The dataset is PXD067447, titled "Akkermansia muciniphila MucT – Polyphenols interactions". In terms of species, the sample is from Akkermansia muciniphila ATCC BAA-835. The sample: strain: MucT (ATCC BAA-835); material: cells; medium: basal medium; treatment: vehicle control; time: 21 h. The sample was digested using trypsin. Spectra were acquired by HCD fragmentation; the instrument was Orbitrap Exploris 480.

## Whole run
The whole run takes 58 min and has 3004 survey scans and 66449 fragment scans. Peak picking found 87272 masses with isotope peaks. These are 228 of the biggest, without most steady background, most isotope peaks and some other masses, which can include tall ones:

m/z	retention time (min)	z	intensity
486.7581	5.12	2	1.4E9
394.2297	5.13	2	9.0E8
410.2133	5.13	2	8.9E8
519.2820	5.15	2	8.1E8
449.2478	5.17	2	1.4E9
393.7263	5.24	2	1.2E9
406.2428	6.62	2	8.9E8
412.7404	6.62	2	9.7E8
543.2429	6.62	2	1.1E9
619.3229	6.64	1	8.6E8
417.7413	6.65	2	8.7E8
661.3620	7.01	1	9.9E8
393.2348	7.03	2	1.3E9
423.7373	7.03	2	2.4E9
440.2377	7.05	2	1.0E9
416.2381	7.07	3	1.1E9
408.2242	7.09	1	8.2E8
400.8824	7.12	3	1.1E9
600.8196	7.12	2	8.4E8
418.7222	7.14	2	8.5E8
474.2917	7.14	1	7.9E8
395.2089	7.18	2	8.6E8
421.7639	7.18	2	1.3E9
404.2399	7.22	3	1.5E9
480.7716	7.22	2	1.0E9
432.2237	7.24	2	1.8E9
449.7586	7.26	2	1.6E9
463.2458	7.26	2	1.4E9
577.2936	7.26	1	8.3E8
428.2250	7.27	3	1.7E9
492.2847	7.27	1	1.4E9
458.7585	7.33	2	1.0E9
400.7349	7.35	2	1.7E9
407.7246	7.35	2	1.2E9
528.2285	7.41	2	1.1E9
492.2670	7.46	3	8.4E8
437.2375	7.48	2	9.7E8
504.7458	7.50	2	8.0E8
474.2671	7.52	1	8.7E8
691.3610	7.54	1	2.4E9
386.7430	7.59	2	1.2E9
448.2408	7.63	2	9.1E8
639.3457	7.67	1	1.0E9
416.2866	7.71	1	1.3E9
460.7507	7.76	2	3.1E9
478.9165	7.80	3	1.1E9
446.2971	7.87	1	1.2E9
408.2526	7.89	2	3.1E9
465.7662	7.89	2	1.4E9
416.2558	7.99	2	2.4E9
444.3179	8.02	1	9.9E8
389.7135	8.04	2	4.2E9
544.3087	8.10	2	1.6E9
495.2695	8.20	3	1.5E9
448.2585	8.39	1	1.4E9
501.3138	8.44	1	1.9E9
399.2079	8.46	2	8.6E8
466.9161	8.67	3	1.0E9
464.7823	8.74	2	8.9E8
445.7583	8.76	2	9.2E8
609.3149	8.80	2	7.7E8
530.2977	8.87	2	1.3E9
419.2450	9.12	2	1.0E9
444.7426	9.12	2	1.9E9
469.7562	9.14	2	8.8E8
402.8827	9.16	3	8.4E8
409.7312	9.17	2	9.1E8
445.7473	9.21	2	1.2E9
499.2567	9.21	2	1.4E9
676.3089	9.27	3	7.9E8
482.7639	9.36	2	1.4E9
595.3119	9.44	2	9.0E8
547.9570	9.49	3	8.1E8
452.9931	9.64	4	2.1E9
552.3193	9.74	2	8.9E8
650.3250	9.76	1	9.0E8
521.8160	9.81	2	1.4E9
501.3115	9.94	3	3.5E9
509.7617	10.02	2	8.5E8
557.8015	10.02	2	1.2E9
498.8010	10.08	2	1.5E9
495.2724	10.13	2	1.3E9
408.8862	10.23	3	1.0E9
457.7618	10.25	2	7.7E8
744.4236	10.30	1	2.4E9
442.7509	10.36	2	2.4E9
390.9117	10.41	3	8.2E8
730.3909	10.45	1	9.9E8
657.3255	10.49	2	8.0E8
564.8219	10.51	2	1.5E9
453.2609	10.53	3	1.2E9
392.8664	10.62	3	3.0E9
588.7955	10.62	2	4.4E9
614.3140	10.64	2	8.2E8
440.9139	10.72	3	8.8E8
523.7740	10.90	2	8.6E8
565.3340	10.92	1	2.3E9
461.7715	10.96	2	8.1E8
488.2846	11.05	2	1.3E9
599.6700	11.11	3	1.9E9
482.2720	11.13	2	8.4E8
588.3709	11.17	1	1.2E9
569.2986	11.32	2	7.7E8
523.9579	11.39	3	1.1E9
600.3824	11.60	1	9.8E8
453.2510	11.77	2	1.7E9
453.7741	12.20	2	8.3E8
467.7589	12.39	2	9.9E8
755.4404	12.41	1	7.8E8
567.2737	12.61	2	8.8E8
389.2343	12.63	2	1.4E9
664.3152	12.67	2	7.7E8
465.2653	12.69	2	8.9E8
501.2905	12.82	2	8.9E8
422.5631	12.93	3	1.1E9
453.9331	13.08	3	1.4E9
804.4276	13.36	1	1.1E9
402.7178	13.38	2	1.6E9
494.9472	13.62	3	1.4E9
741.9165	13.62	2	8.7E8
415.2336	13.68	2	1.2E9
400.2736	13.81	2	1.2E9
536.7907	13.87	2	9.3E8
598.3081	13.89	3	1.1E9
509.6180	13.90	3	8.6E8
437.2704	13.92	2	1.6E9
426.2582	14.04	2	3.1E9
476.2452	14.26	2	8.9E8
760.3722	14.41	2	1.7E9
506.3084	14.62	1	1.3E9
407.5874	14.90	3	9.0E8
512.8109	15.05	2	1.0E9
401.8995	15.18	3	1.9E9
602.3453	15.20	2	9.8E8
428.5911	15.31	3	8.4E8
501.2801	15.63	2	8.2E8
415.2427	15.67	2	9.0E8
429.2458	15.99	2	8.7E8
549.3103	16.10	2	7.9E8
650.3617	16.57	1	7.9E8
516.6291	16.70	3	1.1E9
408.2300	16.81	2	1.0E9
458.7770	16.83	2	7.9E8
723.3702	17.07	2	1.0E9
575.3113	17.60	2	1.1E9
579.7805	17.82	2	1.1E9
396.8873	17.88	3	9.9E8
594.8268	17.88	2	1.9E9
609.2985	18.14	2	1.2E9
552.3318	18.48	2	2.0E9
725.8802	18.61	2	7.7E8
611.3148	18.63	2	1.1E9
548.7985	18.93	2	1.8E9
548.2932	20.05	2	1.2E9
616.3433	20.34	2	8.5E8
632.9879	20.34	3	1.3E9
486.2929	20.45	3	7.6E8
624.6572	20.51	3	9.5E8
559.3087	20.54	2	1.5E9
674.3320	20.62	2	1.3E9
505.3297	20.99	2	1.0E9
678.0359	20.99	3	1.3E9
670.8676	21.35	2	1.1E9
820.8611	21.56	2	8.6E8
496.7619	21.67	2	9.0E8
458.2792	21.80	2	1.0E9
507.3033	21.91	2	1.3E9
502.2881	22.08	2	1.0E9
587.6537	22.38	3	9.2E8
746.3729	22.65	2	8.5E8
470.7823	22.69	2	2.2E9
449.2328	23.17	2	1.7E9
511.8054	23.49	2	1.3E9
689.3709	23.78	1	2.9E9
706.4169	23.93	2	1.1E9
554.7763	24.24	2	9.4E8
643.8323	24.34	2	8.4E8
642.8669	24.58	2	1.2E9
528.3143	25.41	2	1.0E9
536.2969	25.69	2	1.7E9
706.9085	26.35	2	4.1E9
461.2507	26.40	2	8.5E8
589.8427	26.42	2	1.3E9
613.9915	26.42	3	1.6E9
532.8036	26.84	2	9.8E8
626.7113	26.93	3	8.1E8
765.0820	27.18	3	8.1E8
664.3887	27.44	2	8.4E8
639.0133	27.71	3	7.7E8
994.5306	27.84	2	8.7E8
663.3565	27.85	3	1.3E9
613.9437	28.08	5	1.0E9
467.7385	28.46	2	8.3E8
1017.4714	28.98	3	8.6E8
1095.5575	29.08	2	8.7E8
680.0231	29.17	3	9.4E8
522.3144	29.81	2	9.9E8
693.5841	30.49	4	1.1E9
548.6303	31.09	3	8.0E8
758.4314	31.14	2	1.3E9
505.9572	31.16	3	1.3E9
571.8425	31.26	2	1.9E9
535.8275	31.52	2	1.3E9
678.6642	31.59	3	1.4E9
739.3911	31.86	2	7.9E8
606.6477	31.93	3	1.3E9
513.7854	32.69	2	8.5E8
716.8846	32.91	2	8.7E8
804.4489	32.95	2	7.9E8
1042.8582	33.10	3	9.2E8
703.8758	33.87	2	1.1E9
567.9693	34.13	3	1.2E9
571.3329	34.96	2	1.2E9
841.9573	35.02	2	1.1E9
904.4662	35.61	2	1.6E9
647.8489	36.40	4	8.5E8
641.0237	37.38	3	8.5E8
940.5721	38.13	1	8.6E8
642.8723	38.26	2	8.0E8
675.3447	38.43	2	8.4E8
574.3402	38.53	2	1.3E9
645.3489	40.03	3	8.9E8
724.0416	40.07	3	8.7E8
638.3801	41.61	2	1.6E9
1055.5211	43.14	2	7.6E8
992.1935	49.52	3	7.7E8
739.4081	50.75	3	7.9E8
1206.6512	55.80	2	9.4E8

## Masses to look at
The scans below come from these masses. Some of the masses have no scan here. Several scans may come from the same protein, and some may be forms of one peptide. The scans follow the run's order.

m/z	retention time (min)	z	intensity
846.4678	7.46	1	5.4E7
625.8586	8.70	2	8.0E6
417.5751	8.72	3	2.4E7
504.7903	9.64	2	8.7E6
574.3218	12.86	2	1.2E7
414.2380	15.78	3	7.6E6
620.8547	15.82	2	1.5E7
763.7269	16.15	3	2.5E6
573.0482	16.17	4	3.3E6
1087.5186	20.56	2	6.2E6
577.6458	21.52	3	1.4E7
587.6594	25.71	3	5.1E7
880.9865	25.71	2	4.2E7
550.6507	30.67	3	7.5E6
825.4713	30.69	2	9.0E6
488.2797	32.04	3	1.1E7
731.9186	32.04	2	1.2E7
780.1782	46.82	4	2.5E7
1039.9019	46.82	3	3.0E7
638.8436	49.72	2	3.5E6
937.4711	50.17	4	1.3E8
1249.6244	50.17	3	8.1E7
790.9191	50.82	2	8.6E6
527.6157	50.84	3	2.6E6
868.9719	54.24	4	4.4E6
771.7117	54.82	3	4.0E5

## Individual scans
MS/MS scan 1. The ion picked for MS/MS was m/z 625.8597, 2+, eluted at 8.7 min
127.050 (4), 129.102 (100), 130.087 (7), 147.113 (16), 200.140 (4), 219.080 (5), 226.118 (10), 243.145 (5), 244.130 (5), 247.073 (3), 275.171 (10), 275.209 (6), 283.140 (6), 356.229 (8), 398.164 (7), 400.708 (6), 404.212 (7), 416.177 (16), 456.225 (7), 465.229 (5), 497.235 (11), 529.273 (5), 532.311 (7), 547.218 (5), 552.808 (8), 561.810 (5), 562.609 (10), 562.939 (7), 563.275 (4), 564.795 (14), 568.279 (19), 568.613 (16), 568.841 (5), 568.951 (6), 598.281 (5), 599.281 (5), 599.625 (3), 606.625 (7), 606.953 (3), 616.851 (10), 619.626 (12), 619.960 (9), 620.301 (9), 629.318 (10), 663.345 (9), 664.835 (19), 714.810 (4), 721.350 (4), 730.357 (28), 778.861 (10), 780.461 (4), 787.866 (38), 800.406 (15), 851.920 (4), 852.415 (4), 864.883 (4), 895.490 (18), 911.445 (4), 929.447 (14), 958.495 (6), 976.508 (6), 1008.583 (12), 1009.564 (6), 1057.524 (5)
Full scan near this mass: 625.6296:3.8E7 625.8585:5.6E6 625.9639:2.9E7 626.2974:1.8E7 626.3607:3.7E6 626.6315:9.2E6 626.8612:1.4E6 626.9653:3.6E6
Match: GGKLDFTKEKK
Est. probability: 0.99
Also possible: n/a
From: Chaperone protein ClpB (clpB, B2UQD4)
Identified fragments:
m/z 129.102: y1-H2O+
m/z 895.490: y7+
m/z 147.113: y1+
m/z 1008.583: y8+
m/z 226.118: b3-NH3+
m/z 616.851: parent-H2O++
m/z 552.808: b10++
m/z 356.229: b4+
m/z 130.087: y1-NH3+
m/z 976.508: b9+
m/z 958.495: b9-H2O+
m/z 275.209: y2+
m/z 568.841: y9++
m/z 243.145: b3+
m/z 780.461: y6+
Probable second peptide in the scan: GDKDMAEAKEHMKEGAK, charge 3, m/z 625.63; its peaks: y3+ 275.171, y4+ 404.212, b4+ 416.177, y5+ 532.311, b5+ 547.218, y6+ 663.345, y7+ 800.406, y8+ 929.447

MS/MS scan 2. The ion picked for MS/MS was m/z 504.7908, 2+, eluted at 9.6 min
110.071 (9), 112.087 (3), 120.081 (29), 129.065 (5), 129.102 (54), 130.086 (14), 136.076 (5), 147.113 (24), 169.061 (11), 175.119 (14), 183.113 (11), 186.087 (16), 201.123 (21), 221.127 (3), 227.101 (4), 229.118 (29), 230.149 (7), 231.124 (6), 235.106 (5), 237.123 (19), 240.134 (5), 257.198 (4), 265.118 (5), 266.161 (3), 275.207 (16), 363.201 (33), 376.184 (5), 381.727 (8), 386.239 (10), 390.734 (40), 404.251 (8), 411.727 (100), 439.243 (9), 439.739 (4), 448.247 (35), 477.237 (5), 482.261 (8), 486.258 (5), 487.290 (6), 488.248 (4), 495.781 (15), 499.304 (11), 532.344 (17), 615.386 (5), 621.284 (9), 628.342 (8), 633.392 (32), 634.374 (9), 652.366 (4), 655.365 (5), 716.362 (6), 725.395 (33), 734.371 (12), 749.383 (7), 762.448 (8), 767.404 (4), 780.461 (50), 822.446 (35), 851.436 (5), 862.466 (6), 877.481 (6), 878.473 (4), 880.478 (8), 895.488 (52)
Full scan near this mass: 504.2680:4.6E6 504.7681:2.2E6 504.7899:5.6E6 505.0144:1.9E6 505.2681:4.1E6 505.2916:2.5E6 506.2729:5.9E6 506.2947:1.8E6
Compared with scan 1, this peptide measures about 242.14 Da lighter. Shared peaks include scan 1's y1+, y2+, y6+ and y7+. Moved by the same mass: that scan's b9+ to 734.371 (b6+ here).
Match: LDFTKEKK
Est. probability: 0.99
Also possible: n/a
From: Chaperone protein ClpB (clpB, B2UQD4)
Identified fragments:
m/z 129.102: y1-H2O+
m/z 895.488: y7+
m/z 780.461: y6+
m/z 390.734: y6++
m/z 448.247: y7++
m/z 633.392: y5+
m/z 120.081: imm. F
m/z 229.118: b2+
m/z 147.113: y1+
m/z 201.123: a2+
m/z 532.344: y4+
m/z 275.207: y2+
m/z 495.781: parent-H2O++
m/z 130.086: y1-NH3+
m/z 734.371: b6+
m/z 386.239: y3-H2O+
m/z 439.243: y7-H2O++
m/z 381.727: y6-H2O++
m/z 762.448: y6-H2O+
m/z 404.251: y3+
m/z 230.149: internal-TK
m/z 877.481: y7-H2O+
m/z 487.290: internal-TKEK
m/z 862.466: b7+
m/z 716.362: b6-H2O+
m/z 615.386: y5-H2O+
m/z 477.237: b4+
m/z 376.184: b3+
m/z 257.198: y2-H2O+

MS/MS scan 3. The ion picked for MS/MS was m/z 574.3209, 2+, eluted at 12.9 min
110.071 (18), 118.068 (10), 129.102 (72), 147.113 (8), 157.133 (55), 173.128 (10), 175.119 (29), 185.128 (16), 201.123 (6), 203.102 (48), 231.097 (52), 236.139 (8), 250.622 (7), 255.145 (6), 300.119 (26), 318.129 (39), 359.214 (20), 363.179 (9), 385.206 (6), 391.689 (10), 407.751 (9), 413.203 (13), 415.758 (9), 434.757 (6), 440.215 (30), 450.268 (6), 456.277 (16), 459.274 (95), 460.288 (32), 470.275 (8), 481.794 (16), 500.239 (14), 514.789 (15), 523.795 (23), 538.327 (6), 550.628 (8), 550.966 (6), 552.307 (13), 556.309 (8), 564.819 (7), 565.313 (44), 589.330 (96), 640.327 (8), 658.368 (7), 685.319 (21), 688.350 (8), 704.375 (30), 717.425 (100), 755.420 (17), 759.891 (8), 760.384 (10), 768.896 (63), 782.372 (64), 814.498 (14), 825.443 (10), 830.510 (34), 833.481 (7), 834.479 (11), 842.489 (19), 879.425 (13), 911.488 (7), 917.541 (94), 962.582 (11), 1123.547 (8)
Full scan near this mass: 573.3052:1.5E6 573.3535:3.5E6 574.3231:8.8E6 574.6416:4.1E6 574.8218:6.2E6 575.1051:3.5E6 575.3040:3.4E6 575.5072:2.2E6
Match: TESLKETIAR
Est. probability: 0.99
Also possible: n/a
From: 2,3-bisphosphoglycerate-dependent phosphoglycerate mutase (gpmA, B2UQ72)
Identified fragments:
m/z 717.425: y6+
m/z 589.330: y5+
m/z 459.274: y8++
m/z 917.541: y8+
m/z 231.097: b2+
m/z 203.102: a2+
m/z 565.313: parent-H2O++
m/z 318.129: b3+
m/z 830.510: y7+
m/z 460.288: y4+
m/z 175.119: y1+
m/z 300.119: b3-H2O+
m/z 523.795: y9++
m/z 359.214: y6++
m/z 514.789: y9-H2O++
m/z 413.203: b4-H2O+
m/z 173.128: internal-SL-CO
m/z 415.758: y7++
m/z 688.350: b6+
m/z 450.268: y8-H2O++
m/z 201.123: internal-SL
Probable second peptide in the scan: ALEKRPFPPGQHGMR, charge 3, m/z 574.31; its peaks: b2+ 185.128, y3+ 363.179, y4+ 500.239, y6+ 685.319, y7+ 782.372, b7+ 842.489, y8+ 879.425, y10+ 1123.547

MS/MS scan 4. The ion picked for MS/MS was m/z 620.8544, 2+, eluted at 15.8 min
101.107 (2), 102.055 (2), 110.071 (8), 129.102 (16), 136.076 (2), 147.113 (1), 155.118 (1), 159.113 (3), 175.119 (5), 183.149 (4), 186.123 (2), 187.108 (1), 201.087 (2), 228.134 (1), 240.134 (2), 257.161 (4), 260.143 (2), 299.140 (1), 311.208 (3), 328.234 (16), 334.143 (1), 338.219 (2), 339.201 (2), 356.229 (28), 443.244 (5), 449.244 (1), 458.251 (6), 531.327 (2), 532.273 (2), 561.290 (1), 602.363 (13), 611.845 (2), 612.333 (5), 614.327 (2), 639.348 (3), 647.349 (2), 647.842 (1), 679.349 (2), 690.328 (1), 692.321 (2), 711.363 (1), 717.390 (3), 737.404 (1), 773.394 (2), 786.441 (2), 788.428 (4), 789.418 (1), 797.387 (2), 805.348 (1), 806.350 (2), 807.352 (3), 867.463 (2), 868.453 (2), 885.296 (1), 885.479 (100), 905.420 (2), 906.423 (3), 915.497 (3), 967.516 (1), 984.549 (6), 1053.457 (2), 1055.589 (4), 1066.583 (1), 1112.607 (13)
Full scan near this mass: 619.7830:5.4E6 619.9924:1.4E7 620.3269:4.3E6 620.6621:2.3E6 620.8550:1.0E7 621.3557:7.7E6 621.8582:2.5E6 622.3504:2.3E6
Match: KGAVPADAGSLVR
Est. probability: 0.99
Also possible: n/a
From: Chloride channel core (Amuc_0367, B2UN00)
Identified fragments:
m/z 885.479: y9+
m/z 356.229: b4+
m/z 328.234: a4+
m/z 1112.607: y12+
m/z 602.363: y6+
m/z 984.549: y10+
m/z 175.119: y1+
m/z 443.244: y9++
m/z 257.161: b3+
m/z 1055.589: y11+
m/z 788.428: y8+
m/z 717.390: y7+
m/z 639.348: b7+
m/z 338.219: b4-H2O+
m/z 186.123: b2+
m/z 240.134: b3-NH3+
m/z 868.453: y9-NH3+
m/z 611.845: parent-H2O++
m/z 339.201: b4-NH3+
m/z 101.107: a1+
m/z 531.327: y5+
m/z 867.463: y9-H2O+
m/z 228.134: internal-GAV
m/z 967.516: b11+
m/z 1066.583: b12+

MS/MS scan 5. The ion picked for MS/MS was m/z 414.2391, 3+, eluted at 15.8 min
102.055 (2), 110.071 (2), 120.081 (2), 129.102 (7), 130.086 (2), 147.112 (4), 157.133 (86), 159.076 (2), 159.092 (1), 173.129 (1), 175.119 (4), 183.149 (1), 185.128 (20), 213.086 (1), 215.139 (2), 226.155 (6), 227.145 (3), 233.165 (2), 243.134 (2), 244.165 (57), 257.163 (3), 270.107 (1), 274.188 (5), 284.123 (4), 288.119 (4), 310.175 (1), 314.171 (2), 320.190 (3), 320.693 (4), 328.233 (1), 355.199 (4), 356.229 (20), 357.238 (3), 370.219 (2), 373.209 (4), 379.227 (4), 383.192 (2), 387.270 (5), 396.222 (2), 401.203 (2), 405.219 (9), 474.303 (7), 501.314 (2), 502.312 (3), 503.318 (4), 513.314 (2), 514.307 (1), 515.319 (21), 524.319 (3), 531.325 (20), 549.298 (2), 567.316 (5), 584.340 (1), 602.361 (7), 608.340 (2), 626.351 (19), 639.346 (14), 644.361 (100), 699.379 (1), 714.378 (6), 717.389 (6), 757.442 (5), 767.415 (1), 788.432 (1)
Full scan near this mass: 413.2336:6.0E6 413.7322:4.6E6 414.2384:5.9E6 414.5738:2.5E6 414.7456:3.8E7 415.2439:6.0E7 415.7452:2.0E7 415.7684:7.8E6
Same neutral mass as scan 4, in a different charge state and at about the same time. Recurring here: scan 4's b3+, b4+, b7+, y1+, y5+, y6+, y7+ and y8+.
Match: KGAVPADAGSLVR
Est. probability: 0.99
Also possible: n/a
From: Chloride channel core (Amuc_0367, B2UN00)
Identified fragments:
m/z 531.325: y5+
m/z 356.229: b4+
m/z 639.346: b7+
m/z 602.361: y6+
m/z 474.303: y4+
m/z 717.389: y7+
m/z 387.270: y3+
m/z 274.188: y2+
m/z 284.123: internal-PAD
m/z 175.119: y1+
m/z 227.145: b5++
m/z 524.319: b6+
m/z 257.163: b3+
m/z 513.314: y5-H2O+
m/z 120.081: b3-H2O++
m/z 383.192: internal-VPAD
m/z 699.379: y7-H2O+
m/z 328.233: a4+
m/z 788.432: y8+
Probable second peptide in the scan: AIETGLPK, charge 2, m/z 414.75; its peaks: y1+ 147.112, b2+ 185.128, y2+ 244.165, b3+ 314.171, y5+ 515.319, y6+ 644.361, y7+ 757.442

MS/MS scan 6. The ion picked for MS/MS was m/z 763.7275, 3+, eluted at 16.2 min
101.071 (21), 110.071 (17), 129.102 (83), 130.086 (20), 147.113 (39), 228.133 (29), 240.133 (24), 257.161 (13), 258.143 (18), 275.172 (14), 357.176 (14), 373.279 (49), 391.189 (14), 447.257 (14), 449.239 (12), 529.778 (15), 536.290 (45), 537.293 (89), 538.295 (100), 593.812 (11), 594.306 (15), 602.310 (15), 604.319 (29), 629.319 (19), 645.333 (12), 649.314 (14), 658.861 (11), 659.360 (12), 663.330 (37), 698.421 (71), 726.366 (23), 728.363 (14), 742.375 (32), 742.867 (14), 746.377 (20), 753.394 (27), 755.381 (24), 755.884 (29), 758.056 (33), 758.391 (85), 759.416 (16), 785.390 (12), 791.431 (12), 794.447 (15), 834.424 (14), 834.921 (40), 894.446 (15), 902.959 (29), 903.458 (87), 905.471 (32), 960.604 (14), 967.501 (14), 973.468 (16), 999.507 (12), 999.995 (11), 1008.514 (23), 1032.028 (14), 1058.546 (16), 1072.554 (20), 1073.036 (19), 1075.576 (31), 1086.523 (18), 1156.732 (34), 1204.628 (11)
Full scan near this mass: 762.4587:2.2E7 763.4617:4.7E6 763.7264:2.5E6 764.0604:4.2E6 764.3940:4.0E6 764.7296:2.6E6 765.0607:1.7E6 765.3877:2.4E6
Match: LNEKHYGMLQGLNKSETAQK
Est. probability: 0.99
Also possible: n/a
From: 2,3-bisphosphoglycerate-dependent phosphoglycerate mutase (gpmA, B2UQ72)
Identified fragments:
m/z 538.295: y10++
m/z 758.391: parent-NH3+++ M+1
m/z 129.102: y1-H2O+
m/z 147.113: y1+
m/z 663.330: y6+
m/z 758.056: parent-NH3+++
m/z 905.471: y8+
m/z 1075.576: y10+
m/z 228.133: b2+
m/z 604.319: b5-H2O+
m/z 902.959: y16++
m/z 101.071: imm. Q
m/z 130.086: y1-NH3+
m/z 258.143: y2-NH3+
m/z 1086.523: b9+
m/z 110.071: imm. H
m/z 973.468: b8+
m/z 1058.546: y10-NH3+
m/z 602.310: y11++
m/z 894.446: y16-NH3++
m/z 529.778: y10-NH3++
m/z 275.172: y2+
m/z 357.176: b3+
m/z 447.257: y4+
m/z 834.424: y15++
m/z 257.161: y2-H2O+
m/z 785.390: b6+
m/z 791.431: y7+
m/z 999.507: b18-NH3++
m/z 659.360: y12++ M+1
m/z 593.812: y11-NH3++
m/z 658.861: y12++

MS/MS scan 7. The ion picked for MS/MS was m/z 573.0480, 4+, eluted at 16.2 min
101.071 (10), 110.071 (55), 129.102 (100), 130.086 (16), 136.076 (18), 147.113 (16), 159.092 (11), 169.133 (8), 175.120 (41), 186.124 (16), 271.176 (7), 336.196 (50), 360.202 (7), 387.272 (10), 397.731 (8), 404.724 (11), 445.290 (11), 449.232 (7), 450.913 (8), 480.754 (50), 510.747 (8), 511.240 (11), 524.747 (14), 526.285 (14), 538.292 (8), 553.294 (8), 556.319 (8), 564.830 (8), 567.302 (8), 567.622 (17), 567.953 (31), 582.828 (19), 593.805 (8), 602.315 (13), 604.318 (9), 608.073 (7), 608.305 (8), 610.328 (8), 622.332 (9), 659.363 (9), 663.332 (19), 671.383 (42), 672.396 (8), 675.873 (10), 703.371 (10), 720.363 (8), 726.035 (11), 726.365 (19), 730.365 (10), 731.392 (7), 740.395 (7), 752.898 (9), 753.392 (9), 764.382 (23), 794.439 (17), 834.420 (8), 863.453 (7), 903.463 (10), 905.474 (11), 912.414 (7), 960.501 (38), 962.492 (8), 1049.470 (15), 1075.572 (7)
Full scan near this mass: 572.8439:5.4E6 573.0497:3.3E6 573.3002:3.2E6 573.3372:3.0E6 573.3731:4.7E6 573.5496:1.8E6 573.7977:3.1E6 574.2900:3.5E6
Same neutral mass as scan 6, in a different charge state and at about the same time. Recurring here: scan 6's y1+, y6+, y8+, y10+, y10++, y11++ and y15++.
Match: LNEKHYGMLQGLNKSETAQK
Est. probability: 0.90
Also possible: n/a
From: 2,3-bisphosphoglycerate-dependent phosphoglycerate mutase (gpmA, B2UQ72)
Identified fragments:
m/z 129.102: y1-H2O+
m/z 110.071: imm. H
m/z 663.332: y6+
m/z 726.365: y19+++ M+1
m/z 136.076: imm. Y
m/z 147.113: y1+
m/z 130.086: y1-NH3+
m/z 602.315: y11++
m/z 726.035: y19+++
m/z 905.474: y8+
m/z 101.071: imm. Q
m/z 604.318: b5-H2O+
m/z 752.898: y14++
m/z 622.332: b5+
m/z 538.292: y10++
m/z 834.420: y15++
m/z 593.805: y11-NH3++
m/z 1075.572: y10+

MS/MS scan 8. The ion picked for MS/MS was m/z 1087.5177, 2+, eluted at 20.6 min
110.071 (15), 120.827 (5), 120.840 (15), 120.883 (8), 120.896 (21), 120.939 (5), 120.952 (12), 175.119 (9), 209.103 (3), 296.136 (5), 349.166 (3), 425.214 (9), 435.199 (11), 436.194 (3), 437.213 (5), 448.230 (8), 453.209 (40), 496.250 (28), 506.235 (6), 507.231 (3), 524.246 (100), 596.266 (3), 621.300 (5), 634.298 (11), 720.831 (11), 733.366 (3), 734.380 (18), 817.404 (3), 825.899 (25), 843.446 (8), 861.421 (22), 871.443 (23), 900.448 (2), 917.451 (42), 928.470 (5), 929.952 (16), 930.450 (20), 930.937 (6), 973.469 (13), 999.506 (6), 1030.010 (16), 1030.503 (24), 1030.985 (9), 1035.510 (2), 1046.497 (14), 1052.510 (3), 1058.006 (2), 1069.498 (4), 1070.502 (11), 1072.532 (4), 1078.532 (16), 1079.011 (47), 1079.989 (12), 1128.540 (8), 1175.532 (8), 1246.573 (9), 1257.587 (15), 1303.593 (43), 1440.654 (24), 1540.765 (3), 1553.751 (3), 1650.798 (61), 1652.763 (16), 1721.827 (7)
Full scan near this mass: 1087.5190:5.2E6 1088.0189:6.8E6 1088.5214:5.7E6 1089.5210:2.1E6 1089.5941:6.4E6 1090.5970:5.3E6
Match: no peptide assigned

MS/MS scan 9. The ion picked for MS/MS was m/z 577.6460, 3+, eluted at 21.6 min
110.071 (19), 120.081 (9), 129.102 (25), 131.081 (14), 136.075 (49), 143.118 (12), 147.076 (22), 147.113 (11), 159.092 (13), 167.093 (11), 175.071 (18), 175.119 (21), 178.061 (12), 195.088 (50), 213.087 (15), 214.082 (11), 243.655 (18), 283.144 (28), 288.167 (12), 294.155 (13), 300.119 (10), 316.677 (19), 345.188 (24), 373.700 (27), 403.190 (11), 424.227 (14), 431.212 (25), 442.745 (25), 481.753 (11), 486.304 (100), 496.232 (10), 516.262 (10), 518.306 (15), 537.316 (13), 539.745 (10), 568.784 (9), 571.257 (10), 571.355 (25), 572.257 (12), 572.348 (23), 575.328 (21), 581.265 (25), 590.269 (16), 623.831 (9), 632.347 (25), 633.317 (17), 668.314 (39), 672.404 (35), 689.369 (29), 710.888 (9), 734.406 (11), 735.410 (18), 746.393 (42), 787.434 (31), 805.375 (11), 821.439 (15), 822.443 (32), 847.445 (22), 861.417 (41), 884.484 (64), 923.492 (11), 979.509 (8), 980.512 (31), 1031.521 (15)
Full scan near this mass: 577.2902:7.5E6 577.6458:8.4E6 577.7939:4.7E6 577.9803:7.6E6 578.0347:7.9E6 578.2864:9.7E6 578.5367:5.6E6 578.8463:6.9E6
Match: YFKGHLTPDSVPLTR
Est. probability: 0.99
Also possible: n/a
From: 2,3-bisphosphoglycerate-dependent phosphoglycerate mutase (gpmA, B2UQ72)
Identified fragments:
m/z 486.304: y4+
m/z 884.484: y8+
m/z 136.075: imm. Y
m/z 746.393: b6+
m/z 672.404: y6+
m/z 787.434: y7+
m/z 283.144: a2+
m/z 373.700: b6++
m/z 442.745: y8++
m/z 847.445: b7+
m/z 175.119: y1+
m/z 110.071: imm. H
m/z 243.655: y4++
m/z 633.317: b5+
m/z 424.227: b7++
m/z 300.119: internal-PDS
m/z 120.081: imm. F

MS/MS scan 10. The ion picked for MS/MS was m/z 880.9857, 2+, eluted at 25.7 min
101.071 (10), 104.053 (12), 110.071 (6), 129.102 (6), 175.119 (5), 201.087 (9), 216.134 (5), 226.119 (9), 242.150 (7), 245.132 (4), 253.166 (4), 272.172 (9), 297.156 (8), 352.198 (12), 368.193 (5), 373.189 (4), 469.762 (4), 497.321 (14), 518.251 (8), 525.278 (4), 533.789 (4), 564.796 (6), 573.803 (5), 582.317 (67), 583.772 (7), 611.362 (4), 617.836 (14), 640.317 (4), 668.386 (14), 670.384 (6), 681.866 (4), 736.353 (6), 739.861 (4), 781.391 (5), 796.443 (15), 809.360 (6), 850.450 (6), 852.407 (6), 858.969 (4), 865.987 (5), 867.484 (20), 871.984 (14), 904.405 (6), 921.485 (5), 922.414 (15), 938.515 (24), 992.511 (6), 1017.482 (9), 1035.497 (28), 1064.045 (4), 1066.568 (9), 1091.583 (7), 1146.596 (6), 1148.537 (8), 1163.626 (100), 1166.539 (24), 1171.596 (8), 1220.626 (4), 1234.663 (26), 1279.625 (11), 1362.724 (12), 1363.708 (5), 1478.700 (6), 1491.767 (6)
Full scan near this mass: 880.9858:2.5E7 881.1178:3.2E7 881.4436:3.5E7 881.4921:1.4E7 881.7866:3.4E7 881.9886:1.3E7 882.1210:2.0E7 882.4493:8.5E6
Match: IRSAIEVAAGSPTYLGR
Est. probability: 0.90
Also possible: n/a
From: MotA/TolQ/ExbB proton channel (Amuc_0548, B2UP16)
Identified fragments:
m/z 871.984: parent-H2O++
m/z 1091.583: y11+
m/z 992.511: y10+
m/z 670.384: b6+
m/z 850.450: y8+
m/z 1491.767: y15+
m/z 921.485: y9+
m/z 175.119: y1+
m/z 1220.626: y12+
m/z 253.166: b2-NH3+
Probable second peptide in the scan: EAVSKDYEIMLQAPQAAQGNPKPR, charge 3, m/z 881.11; its peaks: b2+ 201.087, y2+ 272.172, y4+ 497.321, y5+ 611.362, y6+ 668.386, y7+ 796.443, y8+ 867.484, b8+ 922.414, y9+ 938.515, b9+ 1035.497, y10+ 1066.568, y11+ 1163.626, b10+ 1166.539, y12+ 1234.663, b11+ 1279.625, y13+ 1362.724

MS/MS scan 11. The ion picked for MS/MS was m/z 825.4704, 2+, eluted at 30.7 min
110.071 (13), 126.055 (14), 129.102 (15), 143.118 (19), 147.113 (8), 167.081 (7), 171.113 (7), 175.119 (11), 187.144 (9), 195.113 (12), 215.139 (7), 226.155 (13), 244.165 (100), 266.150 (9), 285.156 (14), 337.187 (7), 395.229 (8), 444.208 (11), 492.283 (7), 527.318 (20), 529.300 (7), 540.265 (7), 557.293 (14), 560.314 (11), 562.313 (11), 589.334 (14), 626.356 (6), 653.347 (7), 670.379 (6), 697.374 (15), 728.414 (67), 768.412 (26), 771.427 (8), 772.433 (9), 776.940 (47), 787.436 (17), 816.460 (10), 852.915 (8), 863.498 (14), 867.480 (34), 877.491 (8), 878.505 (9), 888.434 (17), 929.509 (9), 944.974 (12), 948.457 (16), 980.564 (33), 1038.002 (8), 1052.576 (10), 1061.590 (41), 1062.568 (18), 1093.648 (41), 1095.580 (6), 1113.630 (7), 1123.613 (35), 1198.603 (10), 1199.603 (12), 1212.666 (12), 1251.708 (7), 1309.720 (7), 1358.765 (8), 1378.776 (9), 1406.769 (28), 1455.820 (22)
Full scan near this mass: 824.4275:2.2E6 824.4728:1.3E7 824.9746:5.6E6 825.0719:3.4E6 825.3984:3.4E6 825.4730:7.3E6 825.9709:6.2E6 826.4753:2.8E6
Match: TLDNILIVAHGNTLR
Est. probability: 0.99
Also possible: n/a
From: 2,3-bisphosphoglycerate-dependent phosphoglycerate mutase (gpmA, B2UQ72)
Identified fragments:
m/z 1093.648: y10+
m/z 867.480: y8+
m/z 980.564: y9+
m/z 768.412: y7+
m/z 697.374: y6+
m/z 557.293: b5+
m/z 110.071: imm. H
m/z 175.119: y1+
m/z 560.314: y5+
m/z 444.208: b4+
m/z 816.460: parent-H2O++
m/z 187.144: a2+
m/z 215.139: b2+
m/z 653.347: b6-NH3+
m/z 529.300: a5+
m/z 540.265: b5-NH3+
m/z 670.379: b6+

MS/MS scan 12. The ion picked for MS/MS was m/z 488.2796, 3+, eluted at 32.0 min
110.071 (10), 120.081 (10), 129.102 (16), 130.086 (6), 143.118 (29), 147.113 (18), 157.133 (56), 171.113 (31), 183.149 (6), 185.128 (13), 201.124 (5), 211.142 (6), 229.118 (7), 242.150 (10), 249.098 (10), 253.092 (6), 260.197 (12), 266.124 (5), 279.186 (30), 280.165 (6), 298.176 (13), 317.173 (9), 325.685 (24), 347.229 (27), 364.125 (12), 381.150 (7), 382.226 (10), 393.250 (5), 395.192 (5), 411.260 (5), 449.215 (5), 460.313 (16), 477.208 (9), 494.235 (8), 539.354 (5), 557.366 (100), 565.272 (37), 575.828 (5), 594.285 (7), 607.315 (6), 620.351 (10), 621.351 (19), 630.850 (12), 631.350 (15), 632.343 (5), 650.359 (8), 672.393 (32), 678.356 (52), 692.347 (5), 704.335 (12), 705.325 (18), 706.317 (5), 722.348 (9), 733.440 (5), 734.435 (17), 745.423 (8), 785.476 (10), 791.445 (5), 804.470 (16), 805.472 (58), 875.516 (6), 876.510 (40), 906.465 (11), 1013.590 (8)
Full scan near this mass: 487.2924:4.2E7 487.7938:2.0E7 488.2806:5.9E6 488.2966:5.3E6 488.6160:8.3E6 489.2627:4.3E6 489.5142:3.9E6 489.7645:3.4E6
Match: AIQHDLLDPLSLK
Est. probability: 0.99
Also possible: n/a
From: Chaperone protein ClpB (clpB, B2UQD4)
Identified fragments:
m/z 557.366: y5+
m/z 157.133: a2+
m/z 678.356: b6+
m/z 565.272: b5+
m/z 672.393: y6+
m/z 279.186: y5++
m/z 347.229: y3+
m/z 147.113: y1+
m/z 460.313: y4+
m/z 129.102: y1-H2O+
m/z 631.350: y11-H2O++ M+1
m/z 298.176: internal-PLS
m/z 185.128: b2+
m/z 630.850: y11-H2O++
m/z 260.197: y2+
m/z 906.465: b8+
m/z 110.071: imm. H
m/z 242.150: internal-IQ
m/z 785.476: y7+
m/z 650.359: a6+
m/z 1013.590: y9+
m/z 494.235: internal-IQHD
m/z 381.150: internal-QHD
m/z 229.118: internal-DL
m/z 183.149: internal-PL-CO
m/z 130.086: y1-NH3+
m/z 280.165: internal-PLS-H2O
m/z 253.092: internal-HD
m/z 211.142: internal-PL
m/z 791.445: b7+
m/z 201.124: internal-LS
m/z 575.828: y10++
m/z 266.124: internal-QH
m/z 411.260: internal-PLSL
m/z 539.354: y5-H2O+

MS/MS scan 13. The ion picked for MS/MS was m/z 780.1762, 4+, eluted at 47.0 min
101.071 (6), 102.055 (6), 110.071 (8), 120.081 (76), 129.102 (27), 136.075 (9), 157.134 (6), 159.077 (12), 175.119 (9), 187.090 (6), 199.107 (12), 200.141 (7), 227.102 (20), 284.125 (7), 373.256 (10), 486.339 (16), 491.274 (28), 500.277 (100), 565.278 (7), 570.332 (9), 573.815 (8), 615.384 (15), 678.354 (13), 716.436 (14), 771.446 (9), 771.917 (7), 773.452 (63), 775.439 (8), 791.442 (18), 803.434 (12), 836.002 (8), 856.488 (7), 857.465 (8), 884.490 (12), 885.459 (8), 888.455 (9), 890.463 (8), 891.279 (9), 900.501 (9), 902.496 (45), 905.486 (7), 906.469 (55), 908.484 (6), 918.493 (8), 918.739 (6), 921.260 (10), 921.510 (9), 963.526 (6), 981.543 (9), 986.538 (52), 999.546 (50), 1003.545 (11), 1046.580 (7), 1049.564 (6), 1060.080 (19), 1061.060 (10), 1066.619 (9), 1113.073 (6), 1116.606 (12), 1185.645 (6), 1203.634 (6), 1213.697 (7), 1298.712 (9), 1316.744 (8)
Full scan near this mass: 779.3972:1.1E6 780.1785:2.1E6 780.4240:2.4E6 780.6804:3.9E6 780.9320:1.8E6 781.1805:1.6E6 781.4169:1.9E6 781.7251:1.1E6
Against scan 12, this peptide measures about 1654.86 Da heavier. Shared peaks include that scan's b5+, b6+, b7+ and b8+.
Match: AIQHDLLDPLSLKLLEGDFPEGTEIVVR
Est. probability: 0.99
Also possible: n/a
From: Chaperone protein ClpB (clpB, B2UQD4)
Identified fragments:
m/z 500.277: y9++
m/z 120.081: imm. F
m/z 773.452: y7+
m/z 906.469: b8+
m/z 986.538: b18++
m/z 999.546: y9+
m/z 902.496: y8+
m/z 491.274: y9-H2O++
m/z 227.102: internal-PE
m/z 1060.080: b19++
m/z 791.442: b7+
m/z 486.339: y4+
m/z 615.384: y5+
m/z 716.436: y6+
m/z 678.354: b6+
m/z 1116.606: b10+
m/z 159.077: internal-GT
m/z 199.107: internal-PE-CO
m/z 884.490: y8-H2O+
m/z 373.256: y3+
m/z 981.543: y9-H2O+
m/z 175.119: y1+
m/z 888.455: b8-H2O+
m/z 1298.712: b12-H2O+
m/z 573.815: y10++
m/z 836.002: b15++
m/z 110.071: imm. H
m/z 885.459: y8-NH3+
m/z 284.125: internal-PEG
m/z 565.278: b5+
m/z 102.055: imm. E
m/z 1185.645: b11-H2O+
m/z 1049.564: y19-NH3++
m/z 101.071: imm. Q
m/z 1203.634: b11+
m/z 157.134: a2+

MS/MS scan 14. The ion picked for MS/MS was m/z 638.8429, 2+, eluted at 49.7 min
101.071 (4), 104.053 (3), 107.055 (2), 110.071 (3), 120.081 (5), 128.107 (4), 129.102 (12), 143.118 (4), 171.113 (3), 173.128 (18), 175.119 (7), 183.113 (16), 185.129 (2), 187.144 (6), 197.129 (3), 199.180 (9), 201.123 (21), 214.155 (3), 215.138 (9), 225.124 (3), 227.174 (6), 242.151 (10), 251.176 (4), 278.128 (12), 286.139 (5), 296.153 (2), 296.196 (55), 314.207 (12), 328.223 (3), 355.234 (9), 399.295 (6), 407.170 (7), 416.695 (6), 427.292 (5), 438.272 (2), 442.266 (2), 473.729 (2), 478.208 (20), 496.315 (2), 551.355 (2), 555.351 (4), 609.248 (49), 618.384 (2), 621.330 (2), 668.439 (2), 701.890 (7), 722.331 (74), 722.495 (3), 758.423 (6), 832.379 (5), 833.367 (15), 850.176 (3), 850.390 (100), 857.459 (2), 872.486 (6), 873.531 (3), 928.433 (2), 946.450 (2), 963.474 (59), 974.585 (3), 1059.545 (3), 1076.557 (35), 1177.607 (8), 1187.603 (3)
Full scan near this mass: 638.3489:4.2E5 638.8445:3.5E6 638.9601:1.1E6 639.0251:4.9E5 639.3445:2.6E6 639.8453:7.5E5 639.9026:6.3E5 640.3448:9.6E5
Match: VTLLQLMAECR
Est. probability: 0.99
Also possible: n/a
From: MotA/TolQ/ExbB proton channel (Amuc_0548, B2UP16)
Identified fragments:
m/z 850.390: y7+
m/z 722.331: y6+
m/z 963.474: y8+
m/z 296.196: b3-H2O+
m/z 609.248: y5+
m/z 1076.557: y9+
m/z 201.123: b2+
m/z 478.208: y4+
m/z 173.128: a2+
m/z 183.113: b2-H2O+
m/z 833.367: y7-NH3+
m/z 314.207: b3+
m/z 278.128: y2+
m/z 242.151: internal-LQ
m/z 355.234: internal-LLQ
m/z 199.180: internal-LL-CO
m/z 215.138: internal-TL
m/z 1177.607: y10+
m/z 407.170: y3+
m/z 175.119: y1+
m/z 416.695: y7-H2O++
m/z 187.144: internal-TL-CO
m/z 399.295: a4+
m/z 227.174: internal-LL
m/z 832.379: y7-H2O+
m/z 427.292: b4+
m/z 101.071: imm. Q
m/z 555.351: b5+
m/z 328.223: internal-TLL
m/z 197.129: internal-TL-H2O
m/z 104.053: imm. M
m/z 214.155: internal-LQ-CO
m/z 946.450: y8-NH3+
m/z 473.729: y8-NH3++
m/z 668.439: b6+

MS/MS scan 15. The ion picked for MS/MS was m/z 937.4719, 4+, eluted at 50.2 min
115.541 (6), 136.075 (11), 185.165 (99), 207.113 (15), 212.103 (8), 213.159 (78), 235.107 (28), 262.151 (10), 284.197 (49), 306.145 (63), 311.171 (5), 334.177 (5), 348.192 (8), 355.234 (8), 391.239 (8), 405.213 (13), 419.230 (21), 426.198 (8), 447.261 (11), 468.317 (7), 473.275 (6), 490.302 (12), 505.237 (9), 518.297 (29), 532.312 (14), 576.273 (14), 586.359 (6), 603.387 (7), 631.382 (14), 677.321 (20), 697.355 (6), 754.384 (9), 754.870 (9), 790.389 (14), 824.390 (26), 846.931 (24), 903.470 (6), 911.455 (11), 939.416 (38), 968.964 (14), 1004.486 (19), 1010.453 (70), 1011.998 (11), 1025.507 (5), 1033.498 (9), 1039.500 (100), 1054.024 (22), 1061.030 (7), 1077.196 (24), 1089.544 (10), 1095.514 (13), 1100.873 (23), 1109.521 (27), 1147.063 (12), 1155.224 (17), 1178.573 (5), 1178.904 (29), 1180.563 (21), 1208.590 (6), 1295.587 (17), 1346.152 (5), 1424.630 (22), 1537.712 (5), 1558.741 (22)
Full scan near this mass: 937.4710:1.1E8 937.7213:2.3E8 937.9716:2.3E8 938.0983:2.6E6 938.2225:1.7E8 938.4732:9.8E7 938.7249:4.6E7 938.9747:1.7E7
Match: LVAYALPNVDATRPEDLGKDAIEDAVADFTANESR
Est. probability: 0.99
Also possible: n/a
From: MotA/TolQ/ExbB proton channel (Amuc_0548, B2UP16)
Identified fragments:
m/z 1039.500: y29+++
m/z 185.165: a2+
m/z 213.159: b2+
m/z 1010.453: y9+
m/z 306.145: internal-AYA
m/z 284.197: b3+
m/z 939.416: y8+
m/z 1178.904: y33+++
m/z 518.297: b5+
m/z 235.107: internal-AY
m/z 1109.521: y10+
m/z 824.390: y7+
m/z 1077.196: y30+++
m/z 1100.873: y31+++
m/z 1424.630: y13+
m/z 1558.741: y29++
m/z 419.230: internal-AYAL
m/z 1180.563: y11+
m/z 677.321: y6+
m/z 1295.587: y12+
m/z 1155.224: y32+++
m/z 207.113: internal-AY-CO
m/z 576.273: y5+
m/z 631.382: b6+
m/z 405.213: internal-VAYA
m/z 490.302: a5+
m/z 136.075: imm. Y
m/z 447.261: b4+
m/z 262.151: y2+
m/z 505.237: y4+
m/z 348.192: internal-YAL
m/z 426.198: internal-PNVD
m/z 212.103: internal-PN
m/z 603.387: a6+
m/z 334.177: internal-VAY
m/z 311.171: internal-PNV
m/z 1537.712: y14+
m/z 1346.152: y25++

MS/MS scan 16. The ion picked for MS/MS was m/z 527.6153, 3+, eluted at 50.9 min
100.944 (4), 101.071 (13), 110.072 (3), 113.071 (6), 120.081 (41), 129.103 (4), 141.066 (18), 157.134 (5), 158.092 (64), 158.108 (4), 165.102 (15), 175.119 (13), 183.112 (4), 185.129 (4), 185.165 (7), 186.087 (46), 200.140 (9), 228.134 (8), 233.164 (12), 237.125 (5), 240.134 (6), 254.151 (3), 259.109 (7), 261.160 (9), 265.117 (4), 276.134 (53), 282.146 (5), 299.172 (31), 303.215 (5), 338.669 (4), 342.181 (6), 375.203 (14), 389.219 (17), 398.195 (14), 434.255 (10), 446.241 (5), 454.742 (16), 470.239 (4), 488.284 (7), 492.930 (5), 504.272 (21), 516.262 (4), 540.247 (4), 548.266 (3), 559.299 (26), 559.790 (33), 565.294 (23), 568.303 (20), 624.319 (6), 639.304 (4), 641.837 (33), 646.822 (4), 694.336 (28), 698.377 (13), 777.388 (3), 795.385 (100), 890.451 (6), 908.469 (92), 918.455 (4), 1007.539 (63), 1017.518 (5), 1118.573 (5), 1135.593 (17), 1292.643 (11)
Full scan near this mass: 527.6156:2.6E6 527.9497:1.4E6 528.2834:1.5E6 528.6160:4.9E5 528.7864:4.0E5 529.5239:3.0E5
Match: NALFQVITEMMKR
Est. probability: 0.99
Also possible: n/a
From: Chloride channel core (Amuc_0367, B2UN00)
Identified fragments:
m/z 795.385: y6+
m/z 908.469: y7+
m/z 158.092: a2+
m/z 1007.539: y8+
m/z 276.134: internal-FQ
m/z 186.087: b2+
m/z 120.081: imm. F
m/z 559.790: y9-NH3++
m/z 641.837: y10++
m/z 299.172: b3+
m/z 694.336: y5+
m/z 559.299: y9-H2O++
m/z 565.294: y4+
m/z 504.272: y8++
m/z 568.303: y9++
m/z 389.219: internal-LFQ
m/z 1135.593: y9+
m/z 454.742: y7++
m/z 398.195: y6++
m/z 375.203: internal-FQV
m/z 698.377: y11++
m/z 175.119: y1+
m/z 101.071: imm. Q
m/z 233.164: internal-LF-CO
m/z 434.255: y3+
m/z 200.140: internal-QV-CO
m/z 261.160: internal-LF
m/z 228.134: internal-QV
m/z 488.284: internal-LFQV
m/z 890.451: y7-H2O+
m/z 157.134: internal-AL-CO
m/z 282.146: b3-NH3+
m/z 446.241: b4+
m/z 1118.573: y9-NH3+
m/z 303.215: y2+
m/z 338.669: y5-H2O++
m/z 185.129: internal-AL
m/z 548.266: y4-NH3+

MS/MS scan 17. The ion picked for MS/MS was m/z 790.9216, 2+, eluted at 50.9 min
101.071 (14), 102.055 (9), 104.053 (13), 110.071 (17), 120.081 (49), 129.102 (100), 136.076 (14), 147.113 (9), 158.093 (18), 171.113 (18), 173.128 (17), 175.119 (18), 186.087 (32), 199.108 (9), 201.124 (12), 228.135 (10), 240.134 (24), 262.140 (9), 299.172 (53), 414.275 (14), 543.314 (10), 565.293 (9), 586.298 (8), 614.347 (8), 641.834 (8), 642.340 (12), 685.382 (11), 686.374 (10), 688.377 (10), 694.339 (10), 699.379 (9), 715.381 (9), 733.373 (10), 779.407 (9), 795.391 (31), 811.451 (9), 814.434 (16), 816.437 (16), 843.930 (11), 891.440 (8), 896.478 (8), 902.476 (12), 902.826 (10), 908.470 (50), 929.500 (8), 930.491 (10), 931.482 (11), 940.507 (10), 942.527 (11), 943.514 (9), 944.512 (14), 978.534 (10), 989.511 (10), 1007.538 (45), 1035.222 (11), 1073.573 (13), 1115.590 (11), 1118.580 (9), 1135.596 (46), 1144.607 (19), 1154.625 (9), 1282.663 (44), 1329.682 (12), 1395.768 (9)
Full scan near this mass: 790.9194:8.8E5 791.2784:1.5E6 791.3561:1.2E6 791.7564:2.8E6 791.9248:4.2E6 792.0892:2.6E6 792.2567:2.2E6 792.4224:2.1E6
The same neutral mass as scan 16, at another charge and at about the same time. Recurring here: that scan's y1+, y4+, y5+, y6+, y7+, y8+, y9+ and y10++.
Match: NALFQVITEMMKR
Est. probability: 0.99
Also possible: n/a
From: Chloride channel core (Amuc_0367, B2UN00)
Identified fragments:
m/z 299.172: b3+
m/z 908.470: y7+
m/z 120.081: imm. F
m/z 1135.596: y9+
m/z 1007.538: y8+
m/z 1282.663: y10+
m/z 186.087: b2+
m/z 795.391: y6+
m/z 158.093: a2+
m/z 175.119: y1+
m/z 101.071: imm. Q
m/z 104.053: imm. M
m/z 642.340: y10++ M+1
m/z 694.339: y5+
m/z 228.135: internal-QV
m/z 1118.580: y9-NH3+
m/z 565.293: y4+
m/z 102.055: imm. E
m/z 641.834: y10++
m/z 891.440: y7-NH3+

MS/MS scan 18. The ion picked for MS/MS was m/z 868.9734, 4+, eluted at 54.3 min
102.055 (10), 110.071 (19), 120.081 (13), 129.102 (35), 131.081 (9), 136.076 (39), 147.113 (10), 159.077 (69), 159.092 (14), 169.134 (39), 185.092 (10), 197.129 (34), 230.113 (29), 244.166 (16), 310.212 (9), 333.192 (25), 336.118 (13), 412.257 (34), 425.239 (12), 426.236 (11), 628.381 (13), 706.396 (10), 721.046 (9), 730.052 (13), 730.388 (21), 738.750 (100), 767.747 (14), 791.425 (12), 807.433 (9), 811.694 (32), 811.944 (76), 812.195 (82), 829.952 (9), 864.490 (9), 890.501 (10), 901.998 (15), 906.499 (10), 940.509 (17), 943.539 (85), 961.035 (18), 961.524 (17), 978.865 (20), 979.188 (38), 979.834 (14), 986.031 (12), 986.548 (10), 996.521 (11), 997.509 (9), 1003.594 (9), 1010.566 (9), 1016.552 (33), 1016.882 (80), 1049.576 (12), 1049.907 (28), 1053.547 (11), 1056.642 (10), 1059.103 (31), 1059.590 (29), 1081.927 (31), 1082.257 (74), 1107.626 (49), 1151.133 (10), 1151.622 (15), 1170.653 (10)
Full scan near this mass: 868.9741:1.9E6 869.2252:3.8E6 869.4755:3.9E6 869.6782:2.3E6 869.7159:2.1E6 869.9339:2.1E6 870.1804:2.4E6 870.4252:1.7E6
Match: TGAPVLDAGTHLTDALKLFEQTHLPAFPVVWK
Est. probability: 0.90
Also possible: n/a
From: Chloride channel core (Amuc_0367, B2UN00)
Identified fragments:
m/z 943.539: y8+
m/z 812.195: y29++++ M+2
m/z 1016.882: y27+++ M+1
m/z 811.944: y29++++ M+1
m/z 1082.257: y29+++ M+1
m/z 159.077: b2+
m/z 129.102: y1-H2O+
m/z 1016.552: y27+++
m/z 811.694: y29++++
m/z 1081.927: y29+++
m/z 230.113: b3+
m/z 1049.907: y28+++ M+1
m/z 333.192: y2+
m/z 978.865: y26+++
m/z 110.071: imm. H
m/z 961.524: b19++
m/z 940.509: y25+++
m/z 159.092: imm. W
m/z 628.381: y5+
m/z 120.081: imm. F
m/z 1049.576: y28+++
m/z 425.239: internal-PVLD
m/z 426.236: b5+
m/z 102.055: imm. E
m/z 147.113: y1+
m/z 906.499: y15++
m/z 1170.653: y20++
m/z 131.081: a2+
m/z 310.212: internal-PVL

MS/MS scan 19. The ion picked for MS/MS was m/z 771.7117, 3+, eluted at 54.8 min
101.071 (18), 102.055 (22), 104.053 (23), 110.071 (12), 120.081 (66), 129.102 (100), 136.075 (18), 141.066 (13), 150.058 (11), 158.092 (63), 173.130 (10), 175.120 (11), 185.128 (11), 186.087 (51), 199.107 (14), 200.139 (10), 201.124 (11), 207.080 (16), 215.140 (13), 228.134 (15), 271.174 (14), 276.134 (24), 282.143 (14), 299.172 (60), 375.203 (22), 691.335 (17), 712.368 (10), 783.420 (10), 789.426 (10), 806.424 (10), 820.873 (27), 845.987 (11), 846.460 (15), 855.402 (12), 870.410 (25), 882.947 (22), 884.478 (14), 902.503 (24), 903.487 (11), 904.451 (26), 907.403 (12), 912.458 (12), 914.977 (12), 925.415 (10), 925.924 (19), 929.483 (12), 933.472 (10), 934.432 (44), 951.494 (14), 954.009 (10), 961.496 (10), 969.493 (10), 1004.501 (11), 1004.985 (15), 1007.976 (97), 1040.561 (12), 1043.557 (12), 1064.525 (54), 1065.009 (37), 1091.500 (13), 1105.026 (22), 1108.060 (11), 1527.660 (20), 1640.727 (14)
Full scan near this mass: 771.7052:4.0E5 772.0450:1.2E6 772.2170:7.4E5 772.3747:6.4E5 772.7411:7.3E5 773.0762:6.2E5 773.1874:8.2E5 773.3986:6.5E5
Compared with scan 17, this peptide measures about 732.28 Da heavier. Shared peaks include scan 17's b2+ and b3+. Shifted by that mass, divided by the ion's charge: that scan's y1+ to 907.403 (y9+ here), y6+ to 1527.660 (y14+ here), y7+ to 1640.727 (y15+ here), y10++ to 1007.976 (y18++ here).
Match: NALFQVITEMMKRESGGDVGM
Est. probability: 0.90
Also possible: n/a
From: Chloride channel core (Amuc_0367, B2UN00)
Identified fragments:
m/z 1007.976: y18++
m/z 120.081: imm. F
m/z 158.092: a2+
m/z 299.172: b3+
m/z 1064.525: y19++
m/z 186.087: b2+
m/z 934.432: y17++
m/z 820.873: y15++
m/z 870.410: y16++
m/z 276.134: internal-FQ
m/z 104.053: imm. M
m/z 375.203: internal-FQV
m/z 102.055: imm. E
m/z 1527.660: y14+
m/z 925.924: y17-NH3++
m/z 101.071: imm. Q
m/z 207.080: y2+
m/z 228.134: internal-QV
m/z 1640.727: y15+
m/z 282.143: b3-NH3+
m/z 271.174: a3+
m/z 1091.500: y20-NH3++
m/z 215.140: internal-IT
m/z 907.403: y9+
m/z 150.058: y1+
m/z 1004.501: b18++
m/z 185.128: internal-AL
m/z 200.139: internal-QV-CO

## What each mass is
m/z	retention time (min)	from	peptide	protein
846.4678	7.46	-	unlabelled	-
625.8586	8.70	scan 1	GGKLDFTKEKK	clpB
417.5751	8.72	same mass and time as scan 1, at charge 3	GGKLDFTKEKK	clpB
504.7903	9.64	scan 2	LDFTKEKK	clpB
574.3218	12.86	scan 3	TESLKETIAR	gpmA
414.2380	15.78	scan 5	KGAVPADAGSLVR	Chloride channel core (B2UN00)
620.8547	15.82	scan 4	KGAVPADAGSLVR	Chloride channel core (B2UN00)
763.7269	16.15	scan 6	LNEKHYGMLQGLNKSETAQK	gpmA
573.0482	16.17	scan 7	LNEKHYGMLQGLNKSETAQK	gpmA
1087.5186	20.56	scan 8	unlabelled	-
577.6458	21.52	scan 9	YFKGHLTPDSVPLTR	gpmA
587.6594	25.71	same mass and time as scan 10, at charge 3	IRSAIEVAAGSPTYLGR	MotA/TolQ/ExbB proton channel (B2UP16)
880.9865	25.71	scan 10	IRSAIEVAAGSPTYLGR	MotA/TolQ/ExbB proton channel (B2UP16)
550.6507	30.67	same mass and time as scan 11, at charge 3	TLDNILIVAHGNTLR	gpmA
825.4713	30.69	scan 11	TLDNILIVAHGNTLR	gpmA
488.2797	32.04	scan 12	AIQHDLLDPLSLK	clpB
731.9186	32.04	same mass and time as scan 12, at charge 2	AIQHDLLDPLSLK	clpB
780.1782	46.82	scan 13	AIQHDLLDPLSLKLLEGDFPEGTEIVVR	clpB
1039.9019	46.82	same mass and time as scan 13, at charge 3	AIQHDLLDPLSLKLLEGDFPEGTEIVVR	clpB
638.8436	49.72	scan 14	VTLLQLMAECR	MotA/TolQ/ExbB proton channel (B2UP16)
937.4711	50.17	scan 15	LVAYALPNVDATRPEDLGKDAIEDAVADFTANESR	MotA/TolQ/ExbB proton channel (B2UP16)
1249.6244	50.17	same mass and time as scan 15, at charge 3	LVAYALPNVDATRPEDLGKDAIEDAVADFTANESR	MotA/TolQ/ExbB proton channel (B2UP16)
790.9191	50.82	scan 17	NALFQVITEMMKR	Chloride channel core (B2UN00)
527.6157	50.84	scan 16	NALFQVITEMMKR	Chloride channel core (B2UN00)
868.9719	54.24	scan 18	TGAPVLDAGTHLTDALKLFEQTHLPAFPVVWK	Chloride channel core (B2UN00)
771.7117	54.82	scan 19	NALFQVITEMMKRESGGDVGM	Chloride channel core (B2UN00)

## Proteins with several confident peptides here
- Scans 1, 2, 12 and 13: 4 peptides of Chaperone protein ClpB (clpB, B2UQD4). These scans cover residues 820-847 and 850-860 of its 860 residues.
- Scans 3, 6, 7, 9 and 11: 4 peptides of 2,3-bisphosphoglycerate-dependent phosphoglycerate mutase (gpmA, B2UQ72). These scans cover residues 85-104, 149-158, 173-187 and 296-310 of its 601 residues.
- Scans 4, 5, 16, 17, 18 and 19: 4 peptides of Chloride channel core (Amuc_0367, B2UN00). These scans cover residues 519-563 and 575-595 of its 595 residues.
- Scans 10, 14 and 15: 3 peptides of MotA/TolQ/ExbB proton channel (Amuc_0548, B2UP16). These scans cover residues 87-149 of its 263 residues.